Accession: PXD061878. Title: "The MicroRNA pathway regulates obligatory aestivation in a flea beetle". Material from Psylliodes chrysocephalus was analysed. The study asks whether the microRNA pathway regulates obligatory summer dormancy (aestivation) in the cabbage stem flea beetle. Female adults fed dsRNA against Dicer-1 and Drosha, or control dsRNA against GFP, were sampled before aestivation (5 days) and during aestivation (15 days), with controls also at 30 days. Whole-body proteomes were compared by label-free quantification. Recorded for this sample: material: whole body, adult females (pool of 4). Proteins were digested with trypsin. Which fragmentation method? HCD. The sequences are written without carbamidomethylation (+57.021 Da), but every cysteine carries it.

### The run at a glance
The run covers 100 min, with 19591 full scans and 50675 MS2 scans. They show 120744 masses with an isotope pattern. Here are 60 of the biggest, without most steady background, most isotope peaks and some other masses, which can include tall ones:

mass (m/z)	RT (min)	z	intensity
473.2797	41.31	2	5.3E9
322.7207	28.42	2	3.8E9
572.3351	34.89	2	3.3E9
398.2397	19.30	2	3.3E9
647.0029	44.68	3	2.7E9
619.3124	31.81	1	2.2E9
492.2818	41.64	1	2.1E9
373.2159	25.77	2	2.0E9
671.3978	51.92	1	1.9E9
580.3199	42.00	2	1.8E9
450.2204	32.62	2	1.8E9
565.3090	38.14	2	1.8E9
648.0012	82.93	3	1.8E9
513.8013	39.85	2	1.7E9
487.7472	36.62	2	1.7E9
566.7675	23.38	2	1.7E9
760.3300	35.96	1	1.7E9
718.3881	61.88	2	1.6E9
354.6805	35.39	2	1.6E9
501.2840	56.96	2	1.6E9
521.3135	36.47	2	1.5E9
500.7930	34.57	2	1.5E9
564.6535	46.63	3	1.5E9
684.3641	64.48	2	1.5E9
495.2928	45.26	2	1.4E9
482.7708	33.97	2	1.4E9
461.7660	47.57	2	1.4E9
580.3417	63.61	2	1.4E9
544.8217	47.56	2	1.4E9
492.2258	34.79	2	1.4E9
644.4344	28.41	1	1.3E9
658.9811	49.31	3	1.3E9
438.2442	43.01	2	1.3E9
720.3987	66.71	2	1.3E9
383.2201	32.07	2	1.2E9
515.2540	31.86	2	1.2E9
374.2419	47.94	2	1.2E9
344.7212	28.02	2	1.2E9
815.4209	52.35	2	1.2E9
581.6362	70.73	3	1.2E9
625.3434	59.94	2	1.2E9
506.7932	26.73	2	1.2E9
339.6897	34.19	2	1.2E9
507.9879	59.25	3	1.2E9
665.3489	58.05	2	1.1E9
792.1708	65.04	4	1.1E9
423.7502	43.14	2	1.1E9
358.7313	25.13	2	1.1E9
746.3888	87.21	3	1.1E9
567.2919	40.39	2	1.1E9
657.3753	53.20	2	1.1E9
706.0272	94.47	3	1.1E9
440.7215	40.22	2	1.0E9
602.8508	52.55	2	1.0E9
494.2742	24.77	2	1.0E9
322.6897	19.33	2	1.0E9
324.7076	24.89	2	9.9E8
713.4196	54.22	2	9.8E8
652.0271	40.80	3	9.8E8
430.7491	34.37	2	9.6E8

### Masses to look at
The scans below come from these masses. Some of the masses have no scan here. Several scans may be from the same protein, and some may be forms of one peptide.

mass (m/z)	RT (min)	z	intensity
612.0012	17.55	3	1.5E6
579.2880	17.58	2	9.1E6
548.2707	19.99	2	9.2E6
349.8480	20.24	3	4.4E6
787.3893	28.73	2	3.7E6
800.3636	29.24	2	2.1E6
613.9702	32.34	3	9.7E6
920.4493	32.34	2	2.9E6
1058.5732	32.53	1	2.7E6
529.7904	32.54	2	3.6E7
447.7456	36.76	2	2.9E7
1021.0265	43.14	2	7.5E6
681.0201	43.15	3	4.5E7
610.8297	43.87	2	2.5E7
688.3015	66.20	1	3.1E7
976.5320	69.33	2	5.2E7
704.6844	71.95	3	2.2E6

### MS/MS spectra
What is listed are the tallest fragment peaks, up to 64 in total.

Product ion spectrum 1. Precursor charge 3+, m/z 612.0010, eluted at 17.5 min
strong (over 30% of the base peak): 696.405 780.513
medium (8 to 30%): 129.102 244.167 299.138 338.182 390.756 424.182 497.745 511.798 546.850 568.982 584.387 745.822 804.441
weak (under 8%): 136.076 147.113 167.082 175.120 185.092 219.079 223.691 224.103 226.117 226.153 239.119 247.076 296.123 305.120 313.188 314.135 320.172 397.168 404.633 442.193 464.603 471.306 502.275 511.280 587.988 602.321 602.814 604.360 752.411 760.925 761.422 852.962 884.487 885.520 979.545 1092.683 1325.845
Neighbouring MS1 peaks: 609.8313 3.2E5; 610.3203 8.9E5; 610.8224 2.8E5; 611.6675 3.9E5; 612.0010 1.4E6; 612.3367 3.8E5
Peaks accounted for: 167.082: internal-PS-H2O; 175.120: y1; 185.092: internal-PS; 226.117: b3; 226.153: internal-KP; 296.123: internal-PSE-H2O; 313.188: internal-PSK; 314.135: internal-PSE; 390.756: y7^2+; 424.182: b5-H2O; 442.193: b5; 471.306: y4; 546.850: y10^2+; 568.982: y16^3+; 584.387: y5; 587.988: y17^3+; 604.360: y11^2+; 696.405: y13^2+; 752.411: y14-NH3^2+; 760.925: y14^2+; 761.422: y14^2+ iso1; 780.513: y7; 804.441: y15^2+; 852.962: y16^2+; 1092.683: y10
ID: AGPSEPSDPSKPVIAKPR as its M+1 isotope
ID confidence: 99%
Source protein: non-specific serine/threonine protein kinase (PSYICH_LOCUS4557, A0A9P0CR31)

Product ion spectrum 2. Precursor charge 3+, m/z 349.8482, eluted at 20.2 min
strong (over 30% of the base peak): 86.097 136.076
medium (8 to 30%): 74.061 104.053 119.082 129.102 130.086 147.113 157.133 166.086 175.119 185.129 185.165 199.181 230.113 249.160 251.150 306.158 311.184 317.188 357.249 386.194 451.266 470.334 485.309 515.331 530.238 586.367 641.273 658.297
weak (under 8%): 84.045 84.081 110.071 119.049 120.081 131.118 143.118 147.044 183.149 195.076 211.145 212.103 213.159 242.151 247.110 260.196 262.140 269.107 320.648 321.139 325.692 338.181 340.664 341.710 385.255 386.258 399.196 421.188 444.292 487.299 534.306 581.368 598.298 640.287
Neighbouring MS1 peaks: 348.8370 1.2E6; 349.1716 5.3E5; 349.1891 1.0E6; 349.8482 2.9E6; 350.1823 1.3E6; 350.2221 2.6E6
Peaks accounted for: 74.061: y1^2+; 84.045: imm Q-NH3; 84.081: imm K-NH3; 86.097: imm L/I; 104.053: imm M; 110.071: imm H; 129.102: y1-H2O; 130.086: y1-NH3; 136.076: imm Y; 147.113: y1; 242.151: internal-IQ; 249.160: a2; 262.140: y2; 269.107: internal-MH; 320.648: y5-H2O^2+; 321.139: y5-NH3^2+; 386.194: y6^2+; 399.196: y3; 530.238: y4; 640.287: y5-H2O; 641.273: y5-NH3; 658.297: y5
ID: YIIQMHDK
ID confidence: 99%
Source protein: non-specific serine/threonine protein kinase (PSYICH_LOCUS4557, A0A9P0CR31)

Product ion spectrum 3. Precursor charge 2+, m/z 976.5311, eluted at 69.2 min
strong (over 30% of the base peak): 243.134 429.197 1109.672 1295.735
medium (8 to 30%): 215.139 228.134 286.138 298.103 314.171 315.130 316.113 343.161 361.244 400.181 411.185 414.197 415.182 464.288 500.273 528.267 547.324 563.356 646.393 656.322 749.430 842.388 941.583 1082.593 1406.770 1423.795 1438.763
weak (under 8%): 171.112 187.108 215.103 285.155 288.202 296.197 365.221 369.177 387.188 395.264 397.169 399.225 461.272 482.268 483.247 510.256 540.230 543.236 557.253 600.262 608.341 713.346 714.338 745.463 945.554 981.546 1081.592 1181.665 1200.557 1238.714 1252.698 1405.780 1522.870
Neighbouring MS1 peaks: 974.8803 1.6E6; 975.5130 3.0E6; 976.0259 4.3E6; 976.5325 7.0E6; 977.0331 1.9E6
Peaks accounted for: 187.108: internal-DV-CO; 215.103: internal-DV; 215.139: a2; 228.134: internal-VQ; 243.134: b2; 285.155: internal-VQG; 286.138: internal-ADV; 296.197: internal-PVV; 298.103: internal-EAD-H2O; 314.171: b3; 315.130: internal-QGE; 316.113: internal-EAD; 343.161: internal-DVQ; 361.244: y3; 365.221: internal-PAPV; 395.264: internal-PVVV; 400.181: internal-DVQG; 411.185: b4-H2O; 414.197: internal-ADVQ; 415.182: internal-EADV; 429.197: b4; 464.288: internal-PAPVV; 500.273: a5; 510.256: b5-H2O; 528.267: b5; 547.324: y4; 563.356: internal-PAPVVV; 646.393: y5; 656.322: b6; 713.346: b7; 745.463: y6; 842.388: b8; 941.583: y8; 1109.672: y10; 1238.714: y11; 1295.735: y12; 1405.780: y13-H2O; 1406.770: y13-NH3; 1423.795: y13; 1522.870: y14
ID: LEADVQGEPAPVVVWTLK as its M+1 isotope
ID confidence: 99%
Source protein: non-specific serine/threonine protein kinase (PSYICH_LOCUS4557, A0A9P0CR31)

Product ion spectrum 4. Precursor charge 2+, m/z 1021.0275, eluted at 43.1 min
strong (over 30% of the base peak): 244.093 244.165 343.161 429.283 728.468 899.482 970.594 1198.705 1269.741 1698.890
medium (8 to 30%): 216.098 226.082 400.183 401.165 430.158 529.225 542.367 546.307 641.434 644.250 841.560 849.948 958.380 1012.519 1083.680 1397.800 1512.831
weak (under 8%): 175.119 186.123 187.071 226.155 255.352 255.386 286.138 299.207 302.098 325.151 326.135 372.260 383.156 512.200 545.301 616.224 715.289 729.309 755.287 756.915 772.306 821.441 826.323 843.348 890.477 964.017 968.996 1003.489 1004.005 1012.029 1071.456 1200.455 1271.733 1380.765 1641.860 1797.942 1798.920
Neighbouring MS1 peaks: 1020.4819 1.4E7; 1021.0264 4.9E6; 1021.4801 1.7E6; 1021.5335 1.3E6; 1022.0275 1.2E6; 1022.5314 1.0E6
Peaks accounted for: 186.123: internal-GK; 187.071: internal-GE; 216.098: a2; 226.082: b2-H2O; 226.155: y2-H2O; 244.093: b2; 244.165: y2; 286.138: internal-EVG; 299.207: internal-LGK; 302.098: internal-GED; 325.151: b3-H2O; 326.135: b3-NH3; 343.161: b3; 372.260: y3; 383.156: b4-NH3; 400.183: b4; 401.165: internal-VGED; 429.283: y4; 430.158: internal-GEDQ; 512.200: b5-NH3; 529.225: b5; 542.367: y5; 641.434: y6; 644.250: b6; 728.468: y7; 755.287: b7-NH3; 756.915: y14^2+; 772.306: b7; 821.441: y15^2+; 826.323: b8-NH3; 841.560: y8; 843.348: b8; 849.948: y16^2+; 890.477: y17-H2O^2+; 899.482: y17^2+; 958.380: b9; 964.017: y18^2+; 970.594: y9; 1012.029: parent-H2O^2+; 1012.519: parent-NH3^2+; 1071.456: b10; 1083.680: y10; 1198.705: y11; 1269.741: y12; 1380.765: y13-NH3; 1397.800: y13; 1512.831: y14; 1641.860: y15; 1698.890: y16; 1797.942: y17
ID: NEVGEDQADIEISVLGKPK
ID confidence: 99%
Source protein: non-specific serine/threonine protein kinase (PSYICH_LOCUS4557, A0A9P0CR31)

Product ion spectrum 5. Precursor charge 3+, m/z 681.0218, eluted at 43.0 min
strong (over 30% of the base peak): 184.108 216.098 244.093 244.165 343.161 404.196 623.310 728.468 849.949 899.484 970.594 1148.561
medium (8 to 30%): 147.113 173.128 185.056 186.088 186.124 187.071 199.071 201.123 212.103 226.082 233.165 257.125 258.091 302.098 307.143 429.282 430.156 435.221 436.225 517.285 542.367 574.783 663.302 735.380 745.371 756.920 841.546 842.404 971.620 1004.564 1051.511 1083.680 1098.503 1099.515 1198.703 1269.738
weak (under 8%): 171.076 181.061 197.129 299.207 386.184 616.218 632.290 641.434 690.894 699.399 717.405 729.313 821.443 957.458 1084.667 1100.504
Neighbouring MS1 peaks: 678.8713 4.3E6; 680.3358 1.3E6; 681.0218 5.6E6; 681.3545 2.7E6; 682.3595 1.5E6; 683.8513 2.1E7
The same neutral mass as scan 4, in a different charge state and at about the same time. The peaks in common include that scan's y9, y10, y11, y12, y14^2+, y15^2+, y16^2+ and y17^2+.
Peaks accounted for: 147.113: y1; 173.128: internal-IS-CO; 186.124: internal-GK; 187.071: internal-GE; 201.123: internal-IS; 216.098: a2; 226.082: b2-H2O; 244.093: b2; 244.165: y2; 299.207: internal-LGK; 302.098: internal-GED; 343.161: b3; 429.282: y4; 430.156: internal-GEDQ; 542.367: y5; 641.434: y6; 690.894: y13-NH3^2+; 699.399: y13^2+; 728.468: y7; 756.920: y14^2+; 821.443: y15^2+; 841.546: y8; 849.949: y16^2+; 899.484: y17^2+; 970.594: y9; 1083.680: y10; 1198.703: y11; 1269.738: y12
ID: NEVGEDQADIEISVLGKPK
ID confidence: 99%
Source protein: non-specific serine/threonine protein kinase (PSYICH_LOCUS4557, A0A9P0CR31)

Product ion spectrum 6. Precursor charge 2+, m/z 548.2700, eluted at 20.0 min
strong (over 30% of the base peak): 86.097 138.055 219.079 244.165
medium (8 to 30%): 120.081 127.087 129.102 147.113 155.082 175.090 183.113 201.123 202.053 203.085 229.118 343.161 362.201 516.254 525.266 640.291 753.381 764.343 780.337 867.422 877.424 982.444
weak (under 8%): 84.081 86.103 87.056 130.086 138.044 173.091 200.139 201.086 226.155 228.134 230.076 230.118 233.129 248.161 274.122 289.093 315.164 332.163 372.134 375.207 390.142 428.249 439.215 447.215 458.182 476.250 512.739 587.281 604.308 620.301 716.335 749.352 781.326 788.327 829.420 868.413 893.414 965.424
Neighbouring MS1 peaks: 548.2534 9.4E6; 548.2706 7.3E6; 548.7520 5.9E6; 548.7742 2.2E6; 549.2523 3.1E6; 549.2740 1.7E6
Peaks accounted for: 84.081: imm K-NH3; 86.097: imm L/I; 87.056: imm N; 129.102: y1-H2O; 130.086: y1-NH3; 147.113: y1; 200.139: internal-NI-CO; 201.123: a2; 228.134: internal-NI; 229.118: b2; 230.076: internal-DN; 248.161: y2; 315.164: a3; 343.161: b3; 362.201: y3; 439.215: b4-NH3; 525.266: y4; 640.291: y5; 716.335: b6-H2O; 753.381: y6; 867.422: y7; 965.424: y8-NH3; 982.444: y8
ID: IDNIDYNTK
ID confidence: 99%
Source protein: non-specific serine/threonine protein kinase (PSYICH_LOCUS4557, A0A9P0CR31)
Probable co-eluting peptide: AM[+15.9949]ICQTMPK, charge 2, m/z 548.25; its peaks: 219.079: b2; 244.165: y2; 332.163: b3; 375.207: y3; 604.308: y5; 764.343: y6; 877.424: y7

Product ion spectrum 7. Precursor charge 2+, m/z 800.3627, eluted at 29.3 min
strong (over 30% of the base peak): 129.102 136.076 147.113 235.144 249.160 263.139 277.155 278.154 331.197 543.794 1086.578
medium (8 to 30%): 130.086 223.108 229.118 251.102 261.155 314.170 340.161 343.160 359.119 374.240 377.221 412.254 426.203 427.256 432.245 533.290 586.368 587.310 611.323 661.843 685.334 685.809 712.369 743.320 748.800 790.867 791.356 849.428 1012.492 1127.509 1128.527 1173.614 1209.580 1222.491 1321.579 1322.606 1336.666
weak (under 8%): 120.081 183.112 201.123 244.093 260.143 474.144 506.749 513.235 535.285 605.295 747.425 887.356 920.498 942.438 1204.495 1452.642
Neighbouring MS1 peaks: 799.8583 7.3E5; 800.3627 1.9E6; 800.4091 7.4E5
Peaks accounted for: 120.081: imm F; 129.102: y1-H2O; 130.086: y1-NH3; 136.076: imm Y; 147.113: y1; 201.123: a2; 229.118: b2; 260.143: y2-H2O; 278.154: y2; 343.160: b3; 359.119: internal-DNE; 377.221: y3; 474.144: internal-DNED; 506.749: y8^2+; 611.323: y5; 685.809: y11^2+; 712.369: y6; 743.320: y12^2+; 791.356: parent-NH3^2+; 849.428: y7; 887.356: b7; 1012.492: y8; 1127.509: y9; 1204.495: b10-H2O; 1222.491: b10; 1321.579: b11
ID: IDNEDYHTSFVMK as its M+1 isotope
ID confidence: 99%
Source protein: non-specific serine/threonine protein kinase (PSYICH_LOCUS4557, A0A9P0CR31)

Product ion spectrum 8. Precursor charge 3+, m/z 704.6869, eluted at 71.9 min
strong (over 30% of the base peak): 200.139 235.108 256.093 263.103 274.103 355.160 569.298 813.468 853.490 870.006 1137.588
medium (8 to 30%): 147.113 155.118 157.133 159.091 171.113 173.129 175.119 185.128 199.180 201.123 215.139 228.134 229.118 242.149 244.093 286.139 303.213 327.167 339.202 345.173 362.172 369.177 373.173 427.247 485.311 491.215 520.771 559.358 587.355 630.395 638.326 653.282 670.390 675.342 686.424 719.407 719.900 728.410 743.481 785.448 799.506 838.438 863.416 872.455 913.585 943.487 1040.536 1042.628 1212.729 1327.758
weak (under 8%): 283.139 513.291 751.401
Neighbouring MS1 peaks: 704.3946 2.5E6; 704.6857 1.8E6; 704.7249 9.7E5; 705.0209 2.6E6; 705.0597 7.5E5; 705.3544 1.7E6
Peaks accounted for: 147.113: y1; 159.091: imm W; 235.108: a2; 256.093: internal-ASD-H2O; 263.103: b2; 274.103: internal-ASD; 283.139: internal-GGAP; 339.202: internal-PIQ; 362.172: b3; 485.311: y4; 491.215: b4; 520.771: y11^2+; 569.298: y12^2+; 670.390: y7; 675.342: b6; 872.455: y9; 943.487: y10; 1040.536: y11; 1137.588: y12
ID: DFVELAWNPPASDGGAPIQK
ID confidence: 99%
Source protein: non-specific serine/threonine protein kinase (PSYICH_LOCUS4557, A0A9P0CR31)

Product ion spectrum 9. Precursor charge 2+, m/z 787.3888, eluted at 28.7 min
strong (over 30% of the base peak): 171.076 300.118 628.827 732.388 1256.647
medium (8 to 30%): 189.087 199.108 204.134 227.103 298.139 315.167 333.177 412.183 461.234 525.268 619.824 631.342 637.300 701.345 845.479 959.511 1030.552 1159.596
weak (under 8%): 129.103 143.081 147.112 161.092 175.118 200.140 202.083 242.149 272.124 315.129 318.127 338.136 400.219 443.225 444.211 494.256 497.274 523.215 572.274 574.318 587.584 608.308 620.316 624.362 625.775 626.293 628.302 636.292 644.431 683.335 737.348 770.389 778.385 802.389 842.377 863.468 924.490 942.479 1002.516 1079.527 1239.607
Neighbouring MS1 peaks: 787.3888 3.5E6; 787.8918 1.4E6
Peaks accounted for: 129.103: y1-H2O; 147.112: y1; 161.092: a2; 171.076: b2-H2O; 189.087: b2; 199.108: internal-EP-CO; 204.134: y2; 227.103: internal-EP; 242.149: internal-LQ; 298.139: internal-PEA; 300.118: b3-H2O; 315.129: internal-EAN; 315.167: y3-H2O; 318.127: b3; 333.177: y3; 400.219: internal-ANIT; 412.183: internal-PEAN; 443.225: y4-H2O; 444.211: y4-NH3; 461.234: y4; 525.268: internal-PEANI; 574.318: y5; 619.824: y12-H2O^2+; 620.316: y12-NH3^2+; 628.827: y12^2+; 631.342: y6; 732.388: y7; 778.385: parent-H2O^2+; 842.377: b8; 845.479: y8; 942.479: y9-NH3; 959.511: y9; 1030.552: y10; 1159.596: y11; 1239.607: y12-NH3; 1256.647: y12
ID: STEPEANITGLQEGK
ID confidence: 99%
Source protein: non-specific serine/threonine protein kinase (PSYICH_LOCUS4557, A0A9P0CR31)

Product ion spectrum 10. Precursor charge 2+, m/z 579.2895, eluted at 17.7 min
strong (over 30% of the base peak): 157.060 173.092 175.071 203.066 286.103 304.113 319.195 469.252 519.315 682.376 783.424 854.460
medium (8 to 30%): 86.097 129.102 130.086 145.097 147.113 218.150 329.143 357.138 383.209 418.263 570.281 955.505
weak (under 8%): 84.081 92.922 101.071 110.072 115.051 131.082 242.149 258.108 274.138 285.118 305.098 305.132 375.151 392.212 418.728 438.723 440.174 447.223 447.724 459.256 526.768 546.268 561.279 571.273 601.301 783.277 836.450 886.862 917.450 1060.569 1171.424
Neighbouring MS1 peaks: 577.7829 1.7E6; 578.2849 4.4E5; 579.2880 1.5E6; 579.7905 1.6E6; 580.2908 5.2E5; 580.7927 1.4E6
Peaks accounted for: 84.081: imm K-NH3; 129.102: y1-H2O; 130.086: y1-NH3; 145.097: internal-TA-CO; 147.113: y1; 173.092: internal-TA; 175.071: a2; 203.066: b2; 218.150: y2; 274.138: internal-TAT; 286.103: b3-H2O; 304.113: b3; 319.195: y3; 357.138: b4-H2O; 375.151: b4; 383.209: y7-H2O^2+; 392.212: y7^2+; 418.263: y4; 418.728: y8-H2O^2+; 469.252: y9-H2O^2+; 519.315: y5; 526.768: y10-H2O^2+; 570.281: parent-H2O^2+; 682.376: y6; 783.424: y7; 836.450: y8-H2O; 854.460: y8; 955.505: y9
ID: SDTATYTVTAK
ID confidence: 99%
Source protein: non-specific serine/threonine protein kinase (PSYICH_LOCUS4557, A0A9P0CR31)

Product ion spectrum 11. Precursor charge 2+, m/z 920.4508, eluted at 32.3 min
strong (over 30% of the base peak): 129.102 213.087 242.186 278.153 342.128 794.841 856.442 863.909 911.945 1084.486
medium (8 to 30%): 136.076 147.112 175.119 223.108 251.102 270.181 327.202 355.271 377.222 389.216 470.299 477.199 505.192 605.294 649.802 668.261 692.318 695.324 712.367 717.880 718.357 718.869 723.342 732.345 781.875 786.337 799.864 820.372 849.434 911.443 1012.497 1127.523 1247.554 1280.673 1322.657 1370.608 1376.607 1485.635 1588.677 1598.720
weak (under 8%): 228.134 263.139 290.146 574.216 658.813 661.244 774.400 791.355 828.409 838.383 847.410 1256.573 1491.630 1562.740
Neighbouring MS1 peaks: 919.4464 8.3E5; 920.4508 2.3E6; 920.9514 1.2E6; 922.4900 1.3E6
Peaks accounted for: 129.102: y1-H2O; 136.076: imm Y; 147.112: y1; 242.186: b2; 278.153: y2; 355.271: b3; 377.222: y3; 470.299: b4; 649.802: b11-H2O^2+; 658.813: b11^2+; 712.367: y6; 723.342: b12-H2O^2+; 732.345: b12^2+; 781.875: b13^2+; 791.355: y13-NH3^2+; 799.864: y13^2+; 828.409: b7; 838.383: b14-H2O^2+; 847.410: b14^2+; 849.434: y7; 863.909: y14^2+; 911.443: parent-H2O^2+; 911.945: parent-NH3^2+; 1012.497: y8; 1127.523: y9; 1256.573: y10; 1370.608: y11; 1485.635: y12; 1562.740: b13; 1598.720: y13
ID: IKIDNEDYHTSFVMK
ID confidence: 99%
Source protein: non-specific serine/threonine protein kinase (PSYICH_LOCUS4557, A0A9P0CR31)
Probable co-eluting peptide: YSPDEYYTQSTDVDR, charge 2, m/z 919.89; its peaks: 175.119: y1; 251.102: b2; 290.146: y2; 389.216: y3; 605.294: y5; 692.318: y6; 1084.486: y9; 1247.554: y10; 1376.607: y11; 1491.630: y12; 1588.677: y13

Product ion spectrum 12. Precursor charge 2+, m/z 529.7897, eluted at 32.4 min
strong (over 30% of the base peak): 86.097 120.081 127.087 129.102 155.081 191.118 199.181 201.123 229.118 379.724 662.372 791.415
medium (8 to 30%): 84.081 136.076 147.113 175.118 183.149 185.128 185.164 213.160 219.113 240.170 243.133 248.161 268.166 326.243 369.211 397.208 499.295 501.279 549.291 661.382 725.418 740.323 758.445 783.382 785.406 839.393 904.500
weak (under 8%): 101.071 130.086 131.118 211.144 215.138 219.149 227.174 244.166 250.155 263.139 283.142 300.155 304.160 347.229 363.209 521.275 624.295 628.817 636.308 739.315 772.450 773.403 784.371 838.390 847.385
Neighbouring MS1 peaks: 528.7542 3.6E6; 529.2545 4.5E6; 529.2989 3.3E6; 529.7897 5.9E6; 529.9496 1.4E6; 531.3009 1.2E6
Peaks accounted for: 84.081: imm K-NH3; 86.097: imm L/I; 127.087: a2; 129.102: y1-H2O; 130.086: y1-NH3; 147.113: y1; 155.081: b2; 183.149: internal-PL-CO; 201.123: internal-IS; 211.144: internal-PL; 215.138: internal-LE-CO; 240.170: a3; 243.133: internal-LE; 248.161: y2; 250.155: b3-H2O; 268.166: b3; 347.229: y3; 369.211: a4; 397.208: b4; 501.279: y9^2+; 521.275: parent-NH3^2+; 549.291: y5; 662.372: y6; 773.403: y7-H2O; 791.415: y7; 904.500: y8
ID: GPLEISDVTK
ID confidence: 99%
Source protein: non-specific serine/threonine protein kinase (PSYICH_LOCUS4557, A0A9P0CR31)

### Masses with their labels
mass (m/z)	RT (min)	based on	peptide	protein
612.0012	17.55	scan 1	AGPSEPSDPSKPVIAKPR as its M+1 isotope	non-specific serine/threonine protein kinase (A0A9P0CR31)
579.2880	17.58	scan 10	SDTATYTVTAK	non-specific serine/threonine protein kinase (A0A9P0CR31)
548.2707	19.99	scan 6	IDNIDYNTK	non-specific serine/threonine protein kinase (A0A9P0CR31)
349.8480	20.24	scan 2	YIIQMHDK	non-specific serine/threonine protein kinase (A0A9P0CR31)
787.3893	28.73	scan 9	STEPEANITGLQEGK	non-specific serine/threonine protein kinase (A0A9P0CR31)
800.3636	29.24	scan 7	IDNEDYHTSFVMK as its M+1 isotope	non-specific serine/threonine protein kinase (A0A9P0CR31)
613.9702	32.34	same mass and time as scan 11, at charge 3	IKIDNEDYHTSFVMK	non-specific serine/threonine protein kinase (A0A9P0CR31)
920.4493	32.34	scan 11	IKIDNEDYHTSFVMK	non-specific serine/threonine protein kinase (A0A9P0CR31)
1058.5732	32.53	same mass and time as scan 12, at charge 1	GPLEISDVTK	non-specific serine/threonine protein kinase (A0A9P0CR31)
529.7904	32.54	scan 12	GPLEISDVTK	non-specific serine/threonine protein kinase (A0A9P0CR31)
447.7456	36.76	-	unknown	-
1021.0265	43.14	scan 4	NEVGEDQADIEISVLGKPK	non-specific serine/threonine protein kinase (A0A9P0CR31)
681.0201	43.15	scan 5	NEVGEDQADIEISVLGKPK	non-specific serine/threonine protein kinase (A0A9P0CR31)
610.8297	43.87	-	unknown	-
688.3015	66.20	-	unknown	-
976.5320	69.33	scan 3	LEADVQGEPAPVVVWTLK as its M+1 isotope	non-specific serine/threonine protein kinase (A0A9P0CR31)
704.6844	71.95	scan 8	DFVELAWNPPASDGGAPIQK	non-specific serine/threonine protein kinase (A0A9P0CR31)

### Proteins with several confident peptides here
- Scans 1, 2, 3, 4, 5, 6, 7, 8, 9, 10, 11 and 12: 11 peptides of non-specific serine/threonine protein kinase (PSYICH_LOCUS4557, A0A9P0CR31). These scans cover residues 3509-3517, 3537-3555, 3559-3568, 3607-3621, 3668-3695, 3734-3751, 3775-3792, 3802-3816 and 3821-3831 of its 8904 residues.